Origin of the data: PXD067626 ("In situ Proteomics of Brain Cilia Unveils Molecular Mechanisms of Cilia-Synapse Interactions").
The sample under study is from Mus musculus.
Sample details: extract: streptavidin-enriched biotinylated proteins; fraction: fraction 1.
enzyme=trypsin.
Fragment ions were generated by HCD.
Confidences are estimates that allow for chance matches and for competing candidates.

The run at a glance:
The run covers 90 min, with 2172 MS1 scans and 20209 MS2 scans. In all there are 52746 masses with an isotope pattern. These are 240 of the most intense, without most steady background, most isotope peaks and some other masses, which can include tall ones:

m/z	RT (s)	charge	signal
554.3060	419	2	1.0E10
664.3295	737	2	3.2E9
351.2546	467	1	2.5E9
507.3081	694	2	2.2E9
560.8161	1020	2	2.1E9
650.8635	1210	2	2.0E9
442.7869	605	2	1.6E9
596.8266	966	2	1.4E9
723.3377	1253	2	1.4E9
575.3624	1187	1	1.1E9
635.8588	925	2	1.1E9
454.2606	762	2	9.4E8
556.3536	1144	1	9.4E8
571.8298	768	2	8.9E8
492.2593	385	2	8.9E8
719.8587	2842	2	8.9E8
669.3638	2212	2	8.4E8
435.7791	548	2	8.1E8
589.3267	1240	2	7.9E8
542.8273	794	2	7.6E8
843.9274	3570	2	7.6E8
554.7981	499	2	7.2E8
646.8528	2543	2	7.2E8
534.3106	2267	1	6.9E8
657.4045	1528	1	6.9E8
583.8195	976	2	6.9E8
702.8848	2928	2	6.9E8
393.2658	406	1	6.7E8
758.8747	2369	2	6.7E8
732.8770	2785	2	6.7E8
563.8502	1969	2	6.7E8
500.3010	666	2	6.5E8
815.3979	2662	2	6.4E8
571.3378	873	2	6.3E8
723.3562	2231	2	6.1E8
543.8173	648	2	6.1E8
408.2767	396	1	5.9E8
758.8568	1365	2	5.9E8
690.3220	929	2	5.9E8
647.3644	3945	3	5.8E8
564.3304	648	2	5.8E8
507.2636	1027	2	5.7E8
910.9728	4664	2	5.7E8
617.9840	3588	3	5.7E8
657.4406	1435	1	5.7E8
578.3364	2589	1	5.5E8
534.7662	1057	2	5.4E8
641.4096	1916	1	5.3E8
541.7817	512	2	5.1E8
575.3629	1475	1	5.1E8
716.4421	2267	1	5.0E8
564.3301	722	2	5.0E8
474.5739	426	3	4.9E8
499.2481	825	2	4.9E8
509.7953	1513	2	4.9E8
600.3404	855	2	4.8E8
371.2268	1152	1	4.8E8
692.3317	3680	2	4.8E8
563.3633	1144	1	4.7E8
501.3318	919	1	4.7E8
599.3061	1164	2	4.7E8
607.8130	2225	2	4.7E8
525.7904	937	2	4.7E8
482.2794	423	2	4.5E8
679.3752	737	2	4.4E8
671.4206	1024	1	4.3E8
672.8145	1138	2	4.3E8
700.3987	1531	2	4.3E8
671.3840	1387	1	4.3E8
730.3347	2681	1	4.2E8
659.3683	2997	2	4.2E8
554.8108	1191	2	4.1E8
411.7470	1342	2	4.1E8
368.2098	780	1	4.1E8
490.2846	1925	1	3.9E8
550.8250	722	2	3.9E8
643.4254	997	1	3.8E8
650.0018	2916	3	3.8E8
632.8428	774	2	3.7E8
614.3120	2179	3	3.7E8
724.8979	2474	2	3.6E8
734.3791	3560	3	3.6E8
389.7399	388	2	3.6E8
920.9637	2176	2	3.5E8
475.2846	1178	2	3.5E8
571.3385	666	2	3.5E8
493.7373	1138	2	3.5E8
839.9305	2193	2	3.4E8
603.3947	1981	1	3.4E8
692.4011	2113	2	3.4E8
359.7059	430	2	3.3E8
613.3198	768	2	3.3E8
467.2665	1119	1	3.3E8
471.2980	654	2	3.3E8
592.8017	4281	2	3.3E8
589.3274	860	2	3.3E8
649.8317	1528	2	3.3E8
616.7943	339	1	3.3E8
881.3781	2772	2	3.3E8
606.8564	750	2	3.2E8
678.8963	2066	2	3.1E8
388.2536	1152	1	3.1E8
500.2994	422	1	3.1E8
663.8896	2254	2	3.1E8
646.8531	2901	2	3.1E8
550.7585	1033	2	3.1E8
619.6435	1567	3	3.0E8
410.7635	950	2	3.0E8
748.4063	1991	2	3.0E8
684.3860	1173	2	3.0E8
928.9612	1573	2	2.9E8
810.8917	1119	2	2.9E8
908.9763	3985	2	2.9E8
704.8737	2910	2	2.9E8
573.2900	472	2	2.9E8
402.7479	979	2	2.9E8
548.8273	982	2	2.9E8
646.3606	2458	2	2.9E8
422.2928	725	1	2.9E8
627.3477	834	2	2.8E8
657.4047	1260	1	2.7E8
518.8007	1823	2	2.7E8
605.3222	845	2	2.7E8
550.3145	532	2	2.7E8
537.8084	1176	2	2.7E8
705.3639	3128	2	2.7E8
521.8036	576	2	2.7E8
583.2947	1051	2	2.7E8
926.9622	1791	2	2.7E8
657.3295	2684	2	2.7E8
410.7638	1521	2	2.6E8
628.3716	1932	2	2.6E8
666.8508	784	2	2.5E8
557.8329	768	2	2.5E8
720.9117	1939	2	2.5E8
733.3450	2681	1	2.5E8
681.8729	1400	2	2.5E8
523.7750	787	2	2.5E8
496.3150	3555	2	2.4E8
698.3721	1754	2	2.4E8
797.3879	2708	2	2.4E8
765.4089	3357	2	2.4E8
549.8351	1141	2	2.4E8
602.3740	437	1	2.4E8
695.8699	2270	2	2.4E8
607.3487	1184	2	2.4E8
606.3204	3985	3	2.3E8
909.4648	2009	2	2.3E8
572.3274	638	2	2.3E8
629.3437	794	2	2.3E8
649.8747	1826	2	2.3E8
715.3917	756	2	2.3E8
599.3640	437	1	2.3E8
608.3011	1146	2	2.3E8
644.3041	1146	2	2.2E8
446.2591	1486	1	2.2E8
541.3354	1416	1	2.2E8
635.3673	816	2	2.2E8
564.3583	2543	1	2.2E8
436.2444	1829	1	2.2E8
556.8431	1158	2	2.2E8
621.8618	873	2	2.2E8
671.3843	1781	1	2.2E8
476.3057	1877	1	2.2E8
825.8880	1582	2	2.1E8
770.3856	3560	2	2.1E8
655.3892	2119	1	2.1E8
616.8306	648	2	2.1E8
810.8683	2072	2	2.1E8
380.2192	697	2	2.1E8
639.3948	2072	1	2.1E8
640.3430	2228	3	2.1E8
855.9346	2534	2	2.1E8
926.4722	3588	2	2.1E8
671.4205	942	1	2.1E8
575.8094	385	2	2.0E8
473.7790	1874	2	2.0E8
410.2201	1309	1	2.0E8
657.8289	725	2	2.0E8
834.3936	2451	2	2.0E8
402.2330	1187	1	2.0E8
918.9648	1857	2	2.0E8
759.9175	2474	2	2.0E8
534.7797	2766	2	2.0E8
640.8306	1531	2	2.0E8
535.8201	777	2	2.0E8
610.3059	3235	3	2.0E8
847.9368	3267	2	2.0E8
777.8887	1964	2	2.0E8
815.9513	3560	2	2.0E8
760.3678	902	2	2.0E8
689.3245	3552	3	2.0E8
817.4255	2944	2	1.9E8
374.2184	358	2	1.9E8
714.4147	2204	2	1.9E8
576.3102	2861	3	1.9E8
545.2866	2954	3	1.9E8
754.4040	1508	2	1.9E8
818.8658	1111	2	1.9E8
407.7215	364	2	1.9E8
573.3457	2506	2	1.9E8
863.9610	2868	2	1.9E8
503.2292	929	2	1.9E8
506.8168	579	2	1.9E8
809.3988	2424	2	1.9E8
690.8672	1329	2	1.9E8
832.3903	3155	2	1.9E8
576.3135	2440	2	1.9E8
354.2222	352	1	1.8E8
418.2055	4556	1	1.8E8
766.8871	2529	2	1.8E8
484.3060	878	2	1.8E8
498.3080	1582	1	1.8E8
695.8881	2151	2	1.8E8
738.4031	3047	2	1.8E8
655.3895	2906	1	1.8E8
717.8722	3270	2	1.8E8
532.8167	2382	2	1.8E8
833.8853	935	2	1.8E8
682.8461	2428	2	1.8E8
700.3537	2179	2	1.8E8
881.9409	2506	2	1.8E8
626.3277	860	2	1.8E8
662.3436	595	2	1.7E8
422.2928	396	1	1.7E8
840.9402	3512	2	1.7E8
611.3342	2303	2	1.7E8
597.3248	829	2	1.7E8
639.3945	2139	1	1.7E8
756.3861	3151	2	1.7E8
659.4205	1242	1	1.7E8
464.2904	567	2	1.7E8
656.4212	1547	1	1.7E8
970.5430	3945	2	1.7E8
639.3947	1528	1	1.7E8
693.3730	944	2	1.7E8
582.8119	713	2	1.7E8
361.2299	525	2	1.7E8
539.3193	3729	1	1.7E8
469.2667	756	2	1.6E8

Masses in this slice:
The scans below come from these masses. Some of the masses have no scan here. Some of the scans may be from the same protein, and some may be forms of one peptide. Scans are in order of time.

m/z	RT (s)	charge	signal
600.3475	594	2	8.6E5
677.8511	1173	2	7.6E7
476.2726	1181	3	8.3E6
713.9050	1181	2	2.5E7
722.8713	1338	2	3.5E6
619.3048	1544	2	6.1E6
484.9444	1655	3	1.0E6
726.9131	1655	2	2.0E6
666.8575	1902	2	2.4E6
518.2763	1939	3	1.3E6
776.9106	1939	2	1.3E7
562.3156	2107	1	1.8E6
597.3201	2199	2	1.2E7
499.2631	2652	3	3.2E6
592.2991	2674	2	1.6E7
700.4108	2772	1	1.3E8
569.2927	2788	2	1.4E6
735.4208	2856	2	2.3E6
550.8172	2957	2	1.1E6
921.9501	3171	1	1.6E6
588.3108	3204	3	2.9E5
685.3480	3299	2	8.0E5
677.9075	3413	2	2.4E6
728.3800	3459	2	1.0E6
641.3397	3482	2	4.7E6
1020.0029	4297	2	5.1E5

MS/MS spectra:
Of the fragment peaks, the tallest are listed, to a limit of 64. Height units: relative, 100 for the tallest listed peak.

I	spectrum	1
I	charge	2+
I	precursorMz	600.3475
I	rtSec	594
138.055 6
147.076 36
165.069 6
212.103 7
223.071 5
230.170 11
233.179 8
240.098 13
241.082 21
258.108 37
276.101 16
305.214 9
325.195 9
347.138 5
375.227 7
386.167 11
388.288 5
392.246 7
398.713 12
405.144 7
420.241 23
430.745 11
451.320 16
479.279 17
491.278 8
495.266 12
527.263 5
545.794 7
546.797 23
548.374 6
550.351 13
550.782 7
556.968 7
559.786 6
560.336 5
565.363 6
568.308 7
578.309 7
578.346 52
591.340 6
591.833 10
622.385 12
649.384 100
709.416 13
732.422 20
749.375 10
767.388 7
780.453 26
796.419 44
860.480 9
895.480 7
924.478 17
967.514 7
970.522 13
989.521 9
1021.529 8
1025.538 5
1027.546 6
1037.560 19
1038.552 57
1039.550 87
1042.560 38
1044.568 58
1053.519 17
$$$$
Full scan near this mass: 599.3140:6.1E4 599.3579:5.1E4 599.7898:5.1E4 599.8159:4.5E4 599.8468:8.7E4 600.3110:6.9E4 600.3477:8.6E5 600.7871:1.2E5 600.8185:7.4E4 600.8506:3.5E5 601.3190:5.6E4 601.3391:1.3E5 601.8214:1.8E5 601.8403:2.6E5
First choice: [+304.2071]-SDAGGGK[+304.2071], 0.85
Matched peaks: 479.279 (a_2), 451.320 (y_1), 622.385 (y_4), 749.375 (b_6), 591.833 (prec-17(2+)), 305.214 (cleaved tag), 578.309 (b_3), 392.246 (b_1), 591.340 (prec-18(2+)), 565.363 (y_3)

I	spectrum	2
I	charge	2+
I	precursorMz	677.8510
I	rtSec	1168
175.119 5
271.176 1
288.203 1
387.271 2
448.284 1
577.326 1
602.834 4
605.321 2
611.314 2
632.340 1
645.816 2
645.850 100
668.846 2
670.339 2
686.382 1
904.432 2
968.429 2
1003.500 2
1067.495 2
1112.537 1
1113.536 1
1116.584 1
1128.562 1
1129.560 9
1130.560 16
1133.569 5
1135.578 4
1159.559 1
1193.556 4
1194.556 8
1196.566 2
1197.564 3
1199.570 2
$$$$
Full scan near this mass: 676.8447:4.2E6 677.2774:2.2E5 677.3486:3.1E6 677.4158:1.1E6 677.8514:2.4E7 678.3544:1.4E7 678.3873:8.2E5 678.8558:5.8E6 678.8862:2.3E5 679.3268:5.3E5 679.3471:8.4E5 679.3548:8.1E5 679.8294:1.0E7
First choice: [+304.2071]-GNEM[+15.9949]SEVLR, 0.90
Matched peaks: 645.850 (prec-64(2+)), 175.119 (y_1), 904.432 (b_6-64), 668.846 (prec-18(2+)), 387.271 (y_3), 1003.500 (b_7-64), 1067.495 (b_7), 968.429 (b_6), 605.321 (b_3), 288.203 (y_2), 577.326 (a_3), 686.382 (y_6-64), 1116.584 (b_8-64), 271.176 (y_2-17), 448.284 (a_2)

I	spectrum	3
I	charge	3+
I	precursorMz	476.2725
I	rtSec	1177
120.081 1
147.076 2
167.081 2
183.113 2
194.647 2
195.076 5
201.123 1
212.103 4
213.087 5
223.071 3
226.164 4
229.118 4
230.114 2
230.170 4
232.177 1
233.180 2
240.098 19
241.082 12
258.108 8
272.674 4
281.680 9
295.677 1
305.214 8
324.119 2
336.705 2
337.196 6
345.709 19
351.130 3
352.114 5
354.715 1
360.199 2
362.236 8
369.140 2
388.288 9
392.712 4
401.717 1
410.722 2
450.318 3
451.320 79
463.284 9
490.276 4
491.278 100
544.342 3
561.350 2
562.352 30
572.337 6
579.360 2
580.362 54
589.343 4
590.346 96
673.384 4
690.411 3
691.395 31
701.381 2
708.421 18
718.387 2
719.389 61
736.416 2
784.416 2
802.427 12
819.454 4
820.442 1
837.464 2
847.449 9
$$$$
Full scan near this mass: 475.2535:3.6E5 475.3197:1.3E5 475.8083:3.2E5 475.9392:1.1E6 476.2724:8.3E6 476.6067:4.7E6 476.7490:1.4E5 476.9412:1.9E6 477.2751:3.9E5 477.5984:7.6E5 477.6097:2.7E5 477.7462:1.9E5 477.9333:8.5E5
First choice: [+304.2071]-GEVEQEK[+304.2071], 0.99
Matched peaks: 491.278 (b_2), 590.346 (b_3), 451.320 (y_1), 719.389 (b_4), 580.362 (y_2), 691.395 (y_3-17), 562.352 (a_3), 345.709 (y_3-18(2+)), 240.098 (internal-EQ-18), 708.421 (y_3), 463.284 (a_2), 281.680 (y_2-18(2+)), 847.449 (b_5), 258.108 (internal-EQ), 362.236 (b_1), 305.214 (cleaved tag), 572.337 (b_3-18), 226.164 (y_1(2+)), 229.118 (internal-EV), 819.454 (y_4-18), 690.411 (y_3-18), 410.722 (y_4-17(2+)), 837.464 (y_4), 230.114 (internal-EQ-28), 701.381 (b_4-18), 201.123 (internal-EV-28), 820.442 (y_4-17), 354.715 (y_3(2+))

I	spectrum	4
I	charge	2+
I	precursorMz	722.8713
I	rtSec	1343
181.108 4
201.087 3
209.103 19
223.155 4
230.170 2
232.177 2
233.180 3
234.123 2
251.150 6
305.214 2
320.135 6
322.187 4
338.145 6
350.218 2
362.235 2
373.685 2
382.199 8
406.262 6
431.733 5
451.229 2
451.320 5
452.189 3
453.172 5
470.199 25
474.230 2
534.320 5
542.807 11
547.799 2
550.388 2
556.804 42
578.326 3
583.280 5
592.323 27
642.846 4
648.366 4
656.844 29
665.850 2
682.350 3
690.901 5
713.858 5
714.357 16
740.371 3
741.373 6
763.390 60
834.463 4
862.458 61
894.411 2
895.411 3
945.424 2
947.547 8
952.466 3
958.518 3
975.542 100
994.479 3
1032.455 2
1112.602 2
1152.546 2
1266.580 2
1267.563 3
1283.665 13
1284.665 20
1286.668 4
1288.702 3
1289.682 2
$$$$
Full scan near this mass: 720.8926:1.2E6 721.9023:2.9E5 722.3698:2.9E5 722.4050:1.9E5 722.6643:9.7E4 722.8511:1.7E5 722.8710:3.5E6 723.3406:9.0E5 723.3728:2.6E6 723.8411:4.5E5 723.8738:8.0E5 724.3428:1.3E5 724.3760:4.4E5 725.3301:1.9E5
First choice: [+304.2071]-TQNDVLHAEN, 0.99
Matched peaks: 975.542 (b_6), 862.458 (b_5), 763.390 (b_4), 556.804 (b_7(2+)), 656.844 (b_9(2+)), 592.323 (b_8(2+)), 470.199 (y_4), 209.103 (internal-HA), 714.357 (prec-17(2+)), 947.547 (a_6), 320.135 (internal-HAE-18), 251.150 (internal-LH), 338.145 (internal-HAE), 406.262 (b_1), 453.172 (y_4-17), 583.280 (y_5), 534.320 (b_2), 181.108 (internal-HA-28), 834.463 (a_5), 223.155 (internal-LH-28), 322.187 (internal-LHA), 648.366 (b_3), 201.087 (internal-AE), 452.189 (y_4-18), 682.350 (y_6), 958.518 (b_6-17), 1112.602 (b_7), 305.214 (cleaved tag), 350.218 (internal-VLH), 451.229 (internal-LHAE), 547.799 (b_7-18(2+))

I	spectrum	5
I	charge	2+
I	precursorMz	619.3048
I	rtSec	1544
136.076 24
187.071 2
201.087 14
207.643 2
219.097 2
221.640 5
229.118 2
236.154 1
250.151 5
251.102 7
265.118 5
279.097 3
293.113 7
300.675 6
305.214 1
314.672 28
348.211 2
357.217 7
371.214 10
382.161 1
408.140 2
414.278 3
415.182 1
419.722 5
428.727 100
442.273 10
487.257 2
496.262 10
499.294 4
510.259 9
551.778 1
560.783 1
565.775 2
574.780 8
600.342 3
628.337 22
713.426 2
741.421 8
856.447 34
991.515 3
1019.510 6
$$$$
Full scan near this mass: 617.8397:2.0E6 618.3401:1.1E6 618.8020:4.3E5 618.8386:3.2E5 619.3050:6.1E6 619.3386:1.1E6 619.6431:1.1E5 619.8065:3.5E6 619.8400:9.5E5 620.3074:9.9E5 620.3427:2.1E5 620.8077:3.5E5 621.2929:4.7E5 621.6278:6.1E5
First choice: [+304.2071]-HGEIDYEA, 0.99
Matched peaks: 428.727 (b_5(2+)), 856.447 (b_5), 136.076 (imm(Y)), 628.337 (b_3), 201.087 (y_2-18), 442.273 (b_1), 371.214 (b_4(2+)), 510.259 (b_6(2+)), 574.780 (b_7(2+)), 741.421 (b_4), 251.102 (internal-DY-28), 293.113 (internal-YE), 1019.510 (b_6), 419.722 (b_5-18(2+)), 265.118 (internal-YE-28), 499.294 (b_2), 414.278 (a_1), 600.342 (a_3), 279.097 (internal-DY), 991.515 (a_6), 713.426 (a_4), 565.775 (b_7-18(2+)), 408.140 (internal-DYE), 229.118 (internal-ID), 187.071 (internal-GE), 219.097 (y_2), 415.182 (internal-GEID), 382.161 (y_3), 305.214 (cleaved tag)

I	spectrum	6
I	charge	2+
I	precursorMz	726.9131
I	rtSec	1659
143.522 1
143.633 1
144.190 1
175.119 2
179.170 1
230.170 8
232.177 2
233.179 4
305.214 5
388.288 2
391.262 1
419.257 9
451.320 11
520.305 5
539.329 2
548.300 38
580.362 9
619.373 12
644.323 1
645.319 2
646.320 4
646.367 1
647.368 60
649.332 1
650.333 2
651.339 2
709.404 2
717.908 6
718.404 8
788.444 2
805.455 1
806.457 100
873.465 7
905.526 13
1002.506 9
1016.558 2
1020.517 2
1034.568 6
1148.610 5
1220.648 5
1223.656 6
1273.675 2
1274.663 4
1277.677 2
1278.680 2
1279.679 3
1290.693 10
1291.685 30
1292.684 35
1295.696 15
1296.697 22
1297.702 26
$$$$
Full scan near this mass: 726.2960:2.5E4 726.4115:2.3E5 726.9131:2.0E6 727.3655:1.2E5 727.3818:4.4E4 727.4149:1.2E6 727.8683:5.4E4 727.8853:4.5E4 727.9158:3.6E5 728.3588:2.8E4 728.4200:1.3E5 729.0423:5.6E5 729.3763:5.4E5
First choice: [+304.2071]-NEVPEEK[+304.2071], 0.99
Matched peaks: 806.457 (y_4), 647.368 (b_3), 548.300 (b_2), 905.526 (y_5), 619.373 (a_3), 451.320 (y_1), 580.362 (y_2), 419.257 (b_1), 1002.506 (b_6), 718.404 (prec-17(2+)), 873.465 (b_5), 1034.568 (y_6), 717.908 (prec-18(2+)), 520.305 (a_2), 305.214 (cleaved tag), 709.404 (y_3), 788.444 (y_4-18), 1016.558 (y_6-18), 391.262 (a_1)

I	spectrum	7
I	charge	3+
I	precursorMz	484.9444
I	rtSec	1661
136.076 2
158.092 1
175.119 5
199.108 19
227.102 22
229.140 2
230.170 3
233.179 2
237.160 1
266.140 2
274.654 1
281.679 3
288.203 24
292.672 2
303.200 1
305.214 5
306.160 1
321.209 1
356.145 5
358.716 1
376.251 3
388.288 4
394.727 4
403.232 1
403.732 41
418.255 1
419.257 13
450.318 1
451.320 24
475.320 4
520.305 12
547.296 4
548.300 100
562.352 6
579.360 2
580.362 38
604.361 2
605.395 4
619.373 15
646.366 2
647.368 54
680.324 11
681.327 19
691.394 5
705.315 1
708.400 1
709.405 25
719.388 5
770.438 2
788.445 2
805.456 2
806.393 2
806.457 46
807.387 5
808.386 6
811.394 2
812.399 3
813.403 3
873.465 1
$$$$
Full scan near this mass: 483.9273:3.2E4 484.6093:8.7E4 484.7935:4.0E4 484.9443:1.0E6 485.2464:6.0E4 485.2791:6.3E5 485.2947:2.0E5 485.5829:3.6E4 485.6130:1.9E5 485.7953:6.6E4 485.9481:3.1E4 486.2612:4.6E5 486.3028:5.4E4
Same neutral mass as scan 6, at another charge and at about the same time. Shared peaks include scan 6's b_1, b_2, b_3, b_5, y_1, y_2, y_3 and y_4.
First choice: [+304.2071]-NEVPEEK[+304.2071], 0.99
Matched peaks: 548.300 (b_2), 647.368 (b_3), 806.457 (y_4), 403.732 (y_4(2+)), 580.362 (y_2), 709.405 (y_3), 451.320 (y_1), 227.102 (internal-PE), 199.108 (internal-PE-28), 619.373 (a_3), 419.257 (b_1), 520.305 (a_2), 562.352 (y_2-18), 691.394 (y_3-18), 356.145 (internal-PEE), 305.214 (cleaved tag), 394.727 (y_4-18(2+)), 281.679 (y_2-18(2+)), 788.445 (y_4-18), 873.465 (b_5)

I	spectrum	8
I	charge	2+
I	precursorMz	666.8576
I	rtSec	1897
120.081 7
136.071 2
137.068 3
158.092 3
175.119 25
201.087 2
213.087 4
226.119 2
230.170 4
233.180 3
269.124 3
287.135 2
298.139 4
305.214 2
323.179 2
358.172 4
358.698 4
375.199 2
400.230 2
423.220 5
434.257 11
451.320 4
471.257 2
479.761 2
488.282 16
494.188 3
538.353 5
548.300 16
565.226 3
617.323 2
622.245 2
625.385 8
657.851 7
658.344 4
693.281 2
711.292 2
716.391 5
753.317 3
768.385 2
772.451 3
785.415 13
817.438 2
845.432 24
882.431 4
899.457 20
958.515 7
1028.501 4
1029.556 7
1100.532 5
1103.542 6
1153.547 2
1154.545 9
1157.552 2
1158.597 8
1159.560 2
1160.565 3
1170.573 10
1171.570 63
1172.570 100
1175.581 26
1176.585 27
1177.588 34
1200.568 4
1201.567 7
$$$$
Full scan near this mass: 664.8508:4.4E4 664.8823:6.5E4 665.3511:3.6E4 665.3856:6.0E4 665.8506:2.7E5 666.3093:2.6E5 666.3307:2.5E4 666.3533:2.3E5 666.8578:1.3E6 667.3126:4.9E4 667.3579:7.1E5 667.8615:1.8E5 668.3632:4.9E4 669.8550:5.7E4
First choice: [+304.2071]-ENPAELAER, 0.99
Matched peaks: 175.119 (y_1), 845.432 (b_5), 899.457 (y_8), 548.300 (b_2), 488.282 (y_4), 785.415 (y_7), 434.257 (b_1), 1158.597 (b_8), 958.515 (b_6), 657.851 (prec-18(2+)), 1029.556 (b_7), 716.391 (b_4), 658.344 (prec-17(2+)), 882.431 (y_8-17), 298.139 (internal-PAE), 358.172 (y_3-17), 158.092 (y_1-17), 305.214 (cleaved tag), 287.135 (y_2-17), 817.438 (a_5), 375.199 (y_3), 768.385 (y_7-17), 471.257 (y_4-17), 617.323 (y_5)

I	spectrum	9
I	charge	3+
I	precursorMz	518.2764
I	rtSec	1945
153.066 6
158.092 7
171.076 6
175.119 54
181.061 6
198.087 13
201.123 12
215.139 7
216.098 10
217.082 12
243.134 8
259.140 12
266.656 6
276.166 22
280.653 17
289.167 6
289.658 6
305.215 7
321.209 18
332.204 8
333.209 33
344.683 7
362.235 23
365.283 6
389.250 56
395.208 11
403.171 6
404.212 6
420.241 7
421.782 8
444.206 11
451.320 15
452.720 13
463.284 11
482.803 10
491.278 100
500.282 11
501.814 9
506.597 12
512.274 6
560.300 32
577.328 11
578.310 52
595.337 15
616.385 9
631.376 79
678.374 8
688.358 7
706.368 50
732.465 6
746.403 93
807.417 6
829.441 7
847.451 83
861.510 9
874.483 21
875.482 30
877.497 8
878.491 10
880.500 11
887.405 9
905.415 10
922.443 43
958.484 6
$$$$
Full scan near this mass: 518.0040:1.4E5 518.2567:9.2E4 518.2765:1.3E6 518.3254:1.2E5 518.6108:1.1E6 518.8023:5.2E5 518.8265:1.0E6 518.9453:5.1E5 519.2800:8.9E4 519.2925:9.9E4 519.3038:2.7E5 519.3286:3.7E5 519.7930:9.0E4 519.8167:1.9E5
First choice: [+304.2071]-GESQTDIEITR, 0.99
Matched peaks: 491.278 (b_2), 746.403 (y_6), 847.451 (y_7), 631.376 (y_5), 389.250 (y_3), 175.119 (y_1), 578.310 (b_3), 706.368 (b_4), 922.443 (b_6), 560.300 (b_3-18), 362.235 (b_1), 276.166 (y_2), 198.087 (internal-SQ-18), 259.140 (y_2-17), 217.082 (internal-ES), 500.282 (y_4-18), 463.284 (a_2), 905.415 (b_6-17), 216.098 (internal-SQ), 243.134 (internal-IE), 678.374 (a_4), 688.358 (b_4-18), 158.092 (y_1-17), 215.139 (internal-IT), 305.215 (cleaved tag), 829.441 (y_7-18), 958.484 (y_8-17), 807.417 (b_5), 512.274 (prec-18(3+))

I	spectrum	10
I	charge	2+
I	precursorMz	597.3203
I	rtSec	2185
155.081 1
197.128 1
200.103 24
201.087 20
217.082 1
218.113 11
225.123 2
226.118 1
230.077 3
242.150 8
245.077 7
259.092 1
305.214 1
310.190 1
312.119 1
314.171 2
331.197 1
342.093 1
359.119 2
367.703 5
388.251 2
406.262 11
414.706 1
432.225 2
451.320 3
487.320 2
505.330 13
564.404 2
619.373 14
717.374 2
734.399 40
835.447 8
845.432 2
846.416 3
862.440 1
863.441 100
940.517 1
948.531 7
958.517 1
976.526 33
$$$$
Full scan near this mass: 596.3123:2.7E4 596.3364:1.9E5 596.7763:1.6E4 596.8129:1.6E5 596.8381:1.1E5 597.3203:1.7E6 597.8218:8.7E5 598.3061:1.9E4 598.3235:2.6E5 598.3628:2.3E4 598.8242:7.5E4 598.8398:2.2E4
First choice: [+304.2071]-TVNDELQA, 0.99
Matched peaks: 863.441 (b_5), 734.399 (b_4), 976.526 (b_6), 200.103 (y_2-18), 201.087 (y_2-17), 619.373 (b_3), 505.330 (b_2), 406.262 (b_1), 218.113 (y_2), 835.447 (a_5), 242.150 (internal-LQ), 245.077 (internal-DE), 948.531 (a_6), 230.077 (internal-ND), 846.416 (b_5-17), 314.171 (y_3-17), 717.374 (b_4-17), 487.320 (b_2-18), 359.119 (internal-NDE), 845.432 (b_5-18), 331.197 (y_3), 958.517 (b_6-18), 217.082 (internal-DE-28), 305.214 (cleaved tag)

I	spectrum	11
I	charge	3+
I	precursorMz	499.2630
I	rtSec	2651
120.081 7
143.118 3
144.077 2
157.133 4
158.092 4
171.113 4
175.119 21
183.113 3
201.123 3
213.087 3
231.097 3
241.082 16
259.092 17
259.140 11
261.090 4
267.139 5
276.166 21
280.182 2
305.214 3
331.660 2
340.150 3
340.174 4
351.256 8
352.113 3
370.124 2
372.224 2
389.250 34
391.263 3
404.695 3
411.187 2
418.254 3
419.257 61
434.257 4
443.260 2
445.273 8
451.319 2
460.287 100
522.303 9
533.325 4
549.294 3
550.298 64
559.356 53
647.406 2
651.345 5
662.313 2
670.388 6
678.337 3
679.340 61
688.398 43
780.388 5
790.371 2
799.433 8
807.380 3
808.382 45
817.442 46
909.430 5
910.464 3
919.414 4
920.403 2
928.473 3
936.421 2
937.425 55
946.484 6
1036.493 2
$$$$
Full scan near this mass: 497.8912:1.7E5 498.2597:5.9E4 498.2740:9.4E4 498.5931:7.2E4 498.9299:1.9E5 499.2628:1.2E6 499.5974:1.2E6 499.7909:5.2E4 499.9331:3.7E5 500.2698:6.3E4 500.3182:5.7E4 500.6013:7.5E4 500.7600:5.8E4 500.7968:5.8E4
First choice: [+304.2071]-NMEEEVAITR, 0.99
Matched peaks: 460.287 (y_4), 550.298 (b_2), 679.340 (b_3), 419.257 (b_1), 937.425 (b_5), 559.356 (y_5), 817.442 (y_7), 808.382 (b_4), 688.398 (y_6), 389.250 (y_3), 276.166 (y_2), 175.119 (y_1), 259.092 (internal-EE), 241.082 (internal-EE-18), 259.140 (y_2-17), 522.303 (a_2), 799.433 (y_7-18), 670.388 (y_6-18), 946.484 (y_8), 909.430 (a_5), 780.388 (a_4), 651.345 (a_3), 919.414 (b_5-18), 261.090 (internal-ME), 158.092 (y_1-17), 171.113 (internal-VA), 928.473 (y_8-18), 231.097 (internal-EE-28), 305.214 (cleaved tag), 391.263 (a_1), 143.118 (internal-VA-28), 662.313 (b_3-17), 790.371 (b_4-18), 443.260 (y_4-17), 1036.493 (b_6), 280.182 (y_5(2+)), 372.224 (y_3-17), 920.403 (b_5-17)

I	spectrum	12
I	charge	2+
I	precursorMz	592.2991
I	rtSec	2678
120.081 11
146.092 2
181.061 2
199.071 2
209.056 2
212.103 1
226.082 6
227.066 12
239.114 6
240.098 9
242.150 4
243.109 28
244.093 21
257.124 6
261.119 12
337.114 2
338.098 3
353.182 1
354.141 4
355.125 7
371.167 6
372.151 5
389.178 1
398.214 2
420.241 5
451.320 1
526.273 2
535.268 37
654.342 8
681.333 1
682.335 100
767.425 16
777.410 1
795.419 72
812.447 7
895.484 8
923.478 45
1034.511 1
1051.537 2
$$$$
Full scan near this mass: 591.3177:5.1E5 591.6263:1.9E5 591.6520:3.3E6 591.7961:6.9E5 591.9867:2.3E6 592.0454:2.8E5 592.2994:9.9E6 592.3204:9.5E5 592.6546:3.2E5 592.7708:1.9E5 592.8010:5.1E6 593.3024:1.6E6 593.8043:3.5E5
First choice: [+304.2071]-DDFLQQN, 0.99
Matched peaks: 682.335 (b_3), 795.419 (b_4), 923.478 (b_5), 535.268 (b_2), 243.109 (y_2-18), 244.093 (y_2-17), 767.425 (a_4), 261.119 (y_2), 120.081 (imm(F)), 895.484 (a_5), 654.342 (a_3), 371.167 (y_3-18), 257.124 (internal-QQ), 420.241 (b_1), 372.151 (y_3-17), 242.150 (internal-LQ), 1051.537 (b_6), 389.178 (y_3), 777.410 (b_4-18), 1034.511 (b_6-17)

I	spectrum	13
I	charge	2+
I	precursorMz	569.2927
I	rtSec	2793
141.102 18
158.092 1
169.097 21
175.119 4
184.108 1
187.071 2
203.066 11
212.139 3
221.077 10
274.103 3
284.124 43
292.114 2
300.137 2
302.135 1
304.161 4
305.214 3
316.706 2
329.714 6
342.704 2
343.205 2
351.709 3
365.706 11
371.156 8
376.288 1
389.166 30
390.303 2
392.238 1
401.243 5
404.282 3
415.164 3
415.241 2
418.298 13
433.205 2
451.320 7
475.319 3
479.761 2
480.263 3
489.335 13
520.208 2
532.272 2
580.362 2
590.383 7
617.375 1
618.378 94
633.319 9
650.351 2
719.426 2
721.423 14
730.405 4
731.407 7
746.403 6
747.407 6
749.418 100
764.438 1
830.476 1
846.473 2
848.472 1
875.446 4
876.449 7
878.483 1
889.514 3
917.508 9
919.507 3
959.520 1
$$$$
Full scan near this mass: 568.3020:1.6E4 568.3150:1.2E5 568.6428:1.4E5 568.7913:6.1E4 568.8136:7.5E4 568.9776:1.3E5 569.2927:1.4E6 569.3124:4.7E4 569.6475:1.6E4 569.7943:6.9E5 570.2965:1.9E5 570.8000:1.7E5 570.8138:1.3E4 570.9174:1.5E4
First choice: [+304.2071]-LAEMPADS, 0.99
Matched peaks: 749.418 (b_4), 618.378 (b_3), 284.124 (internal-PAD), 389.166 (y_4), 169.097 (internal-PA), 141.102 (internal-PA-28), 721.423 (a_4), 418.298 (b_1), 489.335 (b_2), 203.066 (y_2-18), 221.077 (y_2), 917.508 (b_6), 371.156 (y_4-18), 731.407 (b_4-18), 590.383 (a_3), 305.214 (cleaved tag), 889.514 (a_6), 274.103 (y_3-18), 415.164 (internal-MPAD), 390.303 (a_1), 187.071 (internal-AD), 292.114 (y_3), 846.473 (b_5), 300.137 (internal-MPA), 520.208 (y_5)

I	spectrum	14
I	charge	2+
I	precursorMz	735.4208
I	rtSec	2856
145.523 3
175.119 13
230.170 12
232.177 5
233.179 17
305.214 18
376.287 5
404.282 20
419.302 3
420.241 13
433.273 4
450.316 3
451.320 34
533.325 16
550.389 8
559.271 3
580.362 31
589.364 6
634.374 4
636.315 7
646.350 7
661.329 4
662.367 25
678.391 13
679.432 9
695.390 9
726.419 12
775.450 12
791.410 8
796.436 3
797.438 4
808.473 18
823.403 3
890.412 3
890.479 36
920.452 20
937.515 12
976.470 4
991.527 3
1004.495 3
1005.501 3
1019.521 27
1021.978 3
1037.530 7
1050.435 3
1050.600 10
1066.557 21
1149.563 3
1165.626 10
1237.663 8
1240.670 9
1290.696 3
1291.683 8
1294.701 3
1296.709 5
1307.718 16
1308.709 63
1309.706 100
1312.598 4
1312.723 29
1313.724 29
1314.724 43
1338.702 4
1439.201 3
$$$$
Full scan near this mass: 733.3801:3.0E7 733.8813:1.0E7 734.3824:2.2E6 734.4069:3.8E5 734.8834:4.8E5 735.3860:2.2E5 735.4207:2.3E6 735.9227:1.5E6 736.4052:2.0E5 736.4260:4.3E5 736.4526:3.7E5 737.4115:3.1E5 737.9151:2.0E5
First choice: [+304.2071]-VEELDEK[+304.2071], 0.80; else [+304.2071]-DLEEEVK[+304.2071], 0.20
The fragments do not clearly separate these candidates.
Matched peaks for the first candidate: 890.479 (b_5), 451.320 (y_1), 580.362 (y_2), 1019.521 (b_6), 662.367 (b_3), 1066.557 (y_6), 404.282 (b_1), 305.214 (cleaved tag), 808.473 (y_4), 533.325 (b_2), 775.450 (b_4), 937.515 (y_5), 726.419 (prec-18(2+)), 695.390 (y_3), 376.287 (a_1), 634.374 (a_3), 991.527 (a_6)

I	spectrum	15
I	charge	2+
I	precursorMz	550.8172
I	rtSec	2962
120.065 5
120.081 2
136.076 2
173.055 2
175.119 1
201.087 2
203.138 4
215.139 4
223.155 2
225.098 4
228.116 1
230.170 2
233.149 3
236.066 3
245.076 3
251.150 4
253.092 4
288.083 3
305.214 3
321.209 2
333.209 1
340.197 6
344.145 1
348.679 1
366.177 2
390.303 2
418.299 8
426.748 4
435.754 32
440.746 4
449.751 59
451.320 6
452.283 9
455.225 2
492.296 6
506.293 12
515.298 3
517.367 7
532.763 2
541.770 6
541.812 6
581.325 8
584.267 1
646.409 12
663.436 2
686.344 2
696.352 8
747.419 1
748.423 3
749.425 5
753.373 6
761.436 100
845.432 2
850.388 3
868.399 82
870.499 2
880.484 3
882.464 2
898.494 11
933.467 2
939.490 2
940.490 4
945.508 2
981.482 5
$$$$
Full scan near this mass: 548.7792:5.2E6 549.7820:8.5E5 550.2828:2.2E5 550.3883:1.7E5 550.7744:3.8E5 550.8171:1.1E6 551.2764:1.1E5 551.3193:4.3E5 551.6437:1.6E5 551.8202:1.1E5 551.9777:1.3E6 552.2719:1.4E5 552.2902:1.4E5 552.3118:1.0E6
First choice: [+304.2071]-LVEDHLA, 0.98
Matched peaks: 761.436 (b_4), 449.751 (b_5(2+)), 646.409 (b_3), 506.293 (b_6(2+)), 898.494 (b_5), 418.299 (b_1), 517.367 (b_2), 340.197 (y_3), 541.812 (prec-18(2+)), 251.150 (internal-HL), 225.098 (internal-DH-28), 253.092 (internal-DH), 203.138 (y_2), 440.746 (b_5-18(2+)), 305.214 (cleaved tag), 880.484 (b_5-18), 245.076 (internal-ED), 455.225 (y_4), 870.499 (a_5), 223.155 (internal-HL-28), 366.177 (internal-DHL), 390.303 (a_1), 584.267 (y_5), 344.145 (internal-VED), 228.116 (y_4(2+))

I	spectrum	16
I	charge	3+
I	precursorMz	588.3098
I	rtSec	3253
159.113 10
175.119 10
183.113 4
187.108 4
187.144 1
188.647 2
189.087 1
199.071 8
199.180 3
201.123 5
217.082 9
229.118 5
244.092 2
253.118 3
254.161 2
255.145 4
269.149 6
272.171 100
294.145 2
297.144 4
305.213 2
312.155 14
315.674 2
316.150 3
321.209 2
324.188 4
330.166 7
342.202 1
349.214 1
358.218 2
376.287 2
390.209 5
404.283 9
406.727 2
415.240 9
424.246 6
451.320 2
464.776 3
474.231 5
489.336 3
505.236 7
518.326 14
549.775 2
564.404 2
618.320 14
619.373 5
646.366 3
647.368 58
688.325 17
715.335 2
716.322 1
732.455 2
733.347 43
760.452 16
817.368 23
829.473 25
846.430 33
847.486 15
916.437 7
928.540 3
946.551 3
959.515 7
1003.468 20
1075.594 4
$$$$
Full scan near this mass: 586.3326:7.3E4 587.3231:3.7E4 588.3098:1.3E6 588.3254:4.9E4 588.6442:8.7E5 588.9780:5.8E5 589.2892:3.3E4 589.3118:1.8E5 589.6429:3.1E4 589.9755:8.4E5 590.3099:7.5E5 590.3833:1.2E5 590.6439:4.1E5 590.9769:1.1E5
First choice: [+304.2071]-VNEISVEVDSDPR, 0.99
Matched peaks: 272.171 (y_2), 647.368 (b_3), 829.473 (b_5-18), 817.368 (y_7), 1003.468 (y_9), 688.325 (y_6), 760.452 (b_4), 847.486 (b_5), 518.326 (b_2), 312.155 (internal-EIS-18), 175.119 (y_1), 159.113 (internal-SV-28), 404.283 (b_1), 916.437 (y_8), 330.166 (internal-EIS), 619.373 (a_3), 229.118 (internal-VE), 201.123 (internal-IS), 474.231 (y_4), 183.113 (internal-IS-18), 1075.594 (b_7), 187.108 (internal-SV), 255.145 (y_2-17), 928.540 (b_6-18), 316.150 (internal-SVE), 946.551 (b_6), 732.455 (a_4), 254.161 (y_2-18), 376.287 (a_1), 549.775 (y_10-18(2+)), 305.213 (cleaved tag), 244.092 (internal-NE)

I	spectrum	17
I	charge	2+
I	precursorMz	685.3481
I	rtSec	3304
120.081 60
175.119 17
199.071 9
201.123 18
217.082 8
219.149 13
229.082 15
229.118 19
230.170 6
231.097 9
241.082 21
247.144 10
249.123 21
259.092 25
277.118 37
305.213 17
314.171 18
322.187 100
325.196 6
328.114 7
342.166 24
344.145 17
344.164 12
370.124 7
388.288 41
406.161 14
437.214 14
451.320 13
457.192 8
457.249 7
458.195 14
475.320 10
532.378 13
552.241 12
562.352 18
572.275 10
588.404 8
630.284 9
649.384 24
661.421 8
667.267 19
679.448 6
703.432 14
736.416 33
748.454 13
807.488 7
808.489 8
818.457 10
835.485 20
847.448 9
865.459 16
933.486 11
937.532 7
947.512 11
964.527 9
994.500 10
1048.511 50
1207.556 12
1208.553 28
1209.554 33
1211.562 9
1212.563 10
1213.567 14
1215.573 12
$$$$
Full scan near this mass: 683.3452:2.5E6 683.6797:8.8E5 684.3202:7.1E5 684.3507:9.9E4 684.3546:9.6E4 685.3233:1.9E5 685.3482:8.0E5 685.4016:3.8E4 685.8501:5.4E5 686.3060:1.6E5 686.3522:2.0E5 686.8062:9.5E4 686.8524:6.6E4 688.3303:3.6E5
First choice: [+304.2071]-GIIDDDDFR, 0.99
Matched peaks: 322.187 (y_2), 120.081 (imm(F)), 1048.511 (b_7), 667.267 (y_5), 305.213 (cleaved tag), 175.119 (y_1), 344.145 (internal-IDD), 437.214 (y_3), 703.432 (b_4), 552.241 (y_4), 933.486 (b_6), 818.457 (b_5), 475.320 (b_2), 588.404 (b_3)

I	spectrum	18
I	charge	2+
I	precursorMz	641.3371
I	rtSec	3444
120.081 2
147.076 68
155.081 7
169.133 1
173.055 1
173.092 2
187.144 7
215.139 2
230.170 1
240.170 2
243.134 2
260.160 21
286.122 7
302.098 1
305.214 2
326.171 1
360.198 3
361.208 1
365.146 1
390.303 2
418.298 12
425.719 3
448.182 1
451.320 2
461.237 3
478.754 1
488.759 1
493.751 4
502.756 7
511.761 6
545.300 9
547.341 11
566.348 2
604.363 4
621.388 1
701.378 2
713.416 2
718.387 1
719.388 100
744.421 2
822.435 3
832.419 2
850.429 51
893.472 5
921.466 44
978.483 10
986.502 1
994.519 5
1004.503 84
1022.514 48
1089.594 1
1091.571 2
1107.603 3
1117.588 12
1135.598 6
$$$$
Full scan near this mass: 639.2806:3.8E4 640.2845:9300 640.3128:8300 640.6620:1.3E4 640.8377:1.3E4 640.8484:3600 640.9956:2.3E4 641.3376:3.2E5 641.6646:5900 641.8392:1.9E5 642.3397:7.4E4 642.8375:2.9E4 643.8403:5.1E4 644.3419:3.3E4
First choice: [+304.2071]-LEGDMATIQ, 0.99
Matched peaks: 719.388 (b_4), 1004.503 (b_7-18), 147.076 (y_1), 850.429 (b_5), 1022.514 (b_7), 921.466 (b_6), 260.160 (y_2), 418.298 (b_1), 1117.588 (b_8-18), 547.341 (b_2), 187.144 (internal-TI-28), 155.081 (internal-AT-18), 1135.598 (b_8), 994.519 (a_7), 893.472 (a_6), 604.363 (b_3), 822.435 (a_5), 1107.603 (a_8), 173.092 (internal-AT), 701.378 (b_4-18), 243.134 (y_2-17), 215.139 (internal-TI), 390.303 (a_1), 305.214 (cleaved tag), 832.419 (b_5-18), 361.208 (y_3), 173.055 (internal-GD), 302.098 (internal-EGD)

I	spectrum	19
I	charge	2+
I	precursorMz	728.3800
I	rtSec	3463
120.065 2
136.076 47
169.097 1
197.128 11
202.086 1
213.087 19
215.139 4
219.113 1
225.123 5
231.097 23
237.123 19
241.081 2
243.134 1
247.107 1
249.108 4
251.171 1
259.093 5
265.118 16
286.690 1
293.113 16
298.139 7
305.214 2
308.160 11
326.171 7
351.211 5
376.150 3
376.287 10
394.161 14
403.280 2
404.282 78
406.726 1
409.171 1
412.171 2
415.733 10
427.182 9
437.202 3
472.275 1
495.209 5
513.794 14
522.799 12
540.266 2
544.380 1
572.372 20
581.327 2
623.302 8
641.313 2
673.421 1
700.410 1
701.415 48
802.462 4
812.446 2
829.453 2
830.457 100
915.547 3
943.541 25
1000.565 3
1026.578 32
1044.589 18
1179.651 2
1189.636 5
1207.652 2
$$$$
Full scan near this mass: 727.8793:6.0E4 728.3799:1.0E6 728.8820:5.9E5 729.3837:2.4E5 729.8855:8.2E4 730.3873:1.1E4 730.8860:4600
First choice: [+304.2071]-VPAEEITYET, 0.99
Matched peaks: 830.457 (b_5), 404.282 (b_1), 701.415 (b_4), 136.076 (imm(Y)), 1026.578 (b_7-18), 943.541 (b_6), 231.097 (y_2-18), 572.372 (b_3), 237.123 (internal-TY-28), 1044.589 (b_7), 265.118 (internal-TY), 293.113 (internal-YE), 394.161 (y_3-18), 197.128 (internal-IT-18), 376.287 (a_1), 427.182 (internal-PAEE), 298.139 (internal-PAE), 225.123 (internal-EI-18), 259.093 (internal-EE), 1189.636 (b_8-18), 495.209 (y_4-18), 802.462 (a_5), 249.108 (y_2), 215.139 (internal-IT), 915.547 (a_6), 412.171 (y_3), 1207.652 (b_8), 120.065 (y_1), 305.214 (cleaved tag), 812.446 (b_5-18), 241.081 (internal-EE-18), 540.266 (internal-PAEEI), 641.313 (internal-PAEEIT), 1179.651 (a_8), 544.380 (a_3), 169.097 (internal-PA), 673.421 (a_4), 247.107 (internal-TY-18), 243.134 (internal-EI)

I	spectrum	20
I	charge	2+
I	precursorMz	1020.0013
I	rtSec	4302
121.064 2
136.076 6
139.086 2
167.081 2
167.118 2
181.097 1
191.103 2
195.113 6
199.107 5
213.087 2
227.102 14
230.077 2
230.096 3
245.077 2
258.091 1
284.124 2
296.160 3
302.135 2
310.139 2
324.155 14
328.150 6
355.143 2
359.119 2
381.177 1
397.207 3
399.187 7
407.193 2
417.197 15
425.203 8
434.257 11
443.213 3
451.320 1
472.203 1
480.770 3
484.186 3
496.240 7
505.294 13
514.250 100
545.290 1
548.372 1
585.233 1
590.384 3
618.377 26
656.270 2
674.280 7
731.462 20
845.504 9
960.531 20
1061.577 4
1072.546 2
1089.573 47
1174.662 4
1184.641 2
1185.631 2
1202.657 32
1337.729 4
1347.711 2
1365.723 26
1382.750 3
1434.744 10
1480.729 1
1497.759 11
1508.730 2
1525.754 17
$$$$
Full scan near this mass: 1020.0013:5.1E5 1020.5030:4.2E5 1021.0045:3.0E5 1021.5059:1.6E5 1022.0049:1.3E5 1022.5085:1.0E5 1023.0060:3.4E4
First choice: [+304.2071]-EAILNDEIYC[+57.0215]PPETA, 0.99
Matched peaks: 514.250 (y_5), 1089.573 (b_7), 1202.657 (b_8), 618.377 (b_3), 1365.723 (b_9), 960.531 (b_6), 731.462 (b_4), 1525.754 (b_10), 417.197 (y_4), 324.155 (internal-PPE), 227.102 (internal-PE), 505.294 (b_2), 1497.759 (a_10), 434.257 (b_1), 845.504 (b_5), 425.203 (internal-PPET), 674.280 (y_6), 496.240 (y_5-18), 399.187 (y_4-18), 328.150 (internal-PET), 195.113 (internal-PP), 136.076 (imm(Y)), 199.107 (internal-PE-28), 1337.729 (a_9), 1174.662 (a_8), 1061.577 (a_7), 484.186 (internal-C[+57.0215]PPE), 590.384 (a_3), 230.096 (internal-C[+57.0215]P-28), 191.103 (y_2), 1185.631 (b_8-17), 1184.641 (b_8-18), 656.270 (y_6-18), 1508.730 (b_10-17), 310.139 (internal-PET-18), 302.135 (y_3-18), 230.077 (internal-ND), 359.119 (internal-NDE), 245.077 (internal-DE), 1347.711 (b_9-18), 1072.546 (b_7-17), 167.118 (internal-PP-28), 355.143 (internal-C[+57.0215]PP), 472.203 (internal-LNDE), 258.091 (internal-C[+57.0215]P)

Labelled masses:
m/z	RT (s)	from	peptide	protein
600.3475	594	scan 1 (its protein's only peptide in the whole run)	[+304.2071]-SDAGGGK[+304.2071]	Tef (rests on one peptide)
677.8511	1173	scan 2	[+304.2071]-GNEM[+15.9949]SEVLR	Atp6v1a
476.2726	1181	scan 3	[+304.2071]-GEVEQEK[+304.2071]	Atp2b4
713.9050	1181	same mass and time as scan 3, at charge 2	[+304.2071]-GEVEQEK[+304.2071]	Atp2b4
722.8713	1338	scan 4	[+304.2071]-TQNDVLHAEN	Rdx
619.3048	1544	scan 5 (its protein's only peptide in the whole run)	[+304.2071]-HGEIDYEA	Psmc6 (rests on one peptide)
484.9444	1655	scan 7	[+304.2071]-NEVPEEK[+304.2071]	Atp2b4
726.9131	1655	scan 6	[+304.2071]-NEVPEEK[+304.2071]	Atp2b4
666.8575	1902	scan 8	[+304.2071]-ENPAELAER	Efr3b
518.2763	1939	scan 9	[+304.2071]-GESQTDIEITR	Cct3
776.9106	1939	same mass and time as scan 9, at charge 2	[+304.2071]-GESQTDIEITR	Cct3
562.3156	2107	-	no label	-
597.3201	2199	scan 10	[+304.2071]-TVNDELQA	Efr3b
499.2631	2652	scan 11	[+304.2071]-NMEEEVAITR	Ogdh
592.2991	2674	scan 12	[+304.2071]-DDFLQQN	Atp6v1a
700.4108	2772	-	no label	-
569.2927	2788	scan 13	[+304.2071]-LAEMPADS	Atp6v1a
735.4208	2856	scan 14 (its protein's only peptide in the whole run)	[+304.2071]-VEELDEK[+304.2071] (uncertain)	Neurl4, if the peptide is right (rests on one peptide)
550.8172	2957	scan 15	[+304.2071]-LVEDHLA	Ogdh
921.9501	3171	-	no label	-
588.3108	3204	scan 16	[+304.2071]-VNEISVEVDSDPR	Cad
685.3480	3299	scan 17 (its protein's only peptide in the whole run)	[+304.2071]-GIIDDDDFR	Tut7 (rests on one peptide)
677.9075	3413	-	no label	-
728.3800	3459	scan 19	[+304.2071]-VPAEEITYET	Efr3b
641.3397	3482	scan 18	[+304.2071]-LEGDMATIQ	Atp6v1a
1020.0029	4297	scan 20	[+304.2071]-EAILNDEIYC[+57.0215]PPETA	Rdx

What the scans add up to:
- Scans 2, 12, 13 and 18: 4 peptides of V-type proton ATPase catalytic subunit A (Atp6v1a, P50516). These scans cover residues 57-65, 281-289, 365-372 and 517-523 of its 617 residues.
- Scans 3, 6 and 7: 2 peptides of Plasma membrane calcium-transporting ATPase 4 (Atp2b4, Q6Q477). These scans cover residues 556-562 and 737-743 of its 1205 residues.
- Scans 4 and 20: 2 peptides of Radixin (Rdx, P26043). These scans cover residues 108-122 and 545-554 of its 583 residues.
- Scans 8, 10 and 19: 3 peptides of Protein EFR3 homolog B (Efr3b, Q6ZQ18). These scans cover residues 178-185, 226-234 and 716-725 of its 817 residues.
- Scans 11 and 15: 2 peptides of 2-oxoglutarate dehydrogenase complex component E1 (Ogdh, Q60597). These scans cover residues 123-129 and 920-929 of its 1023 residues.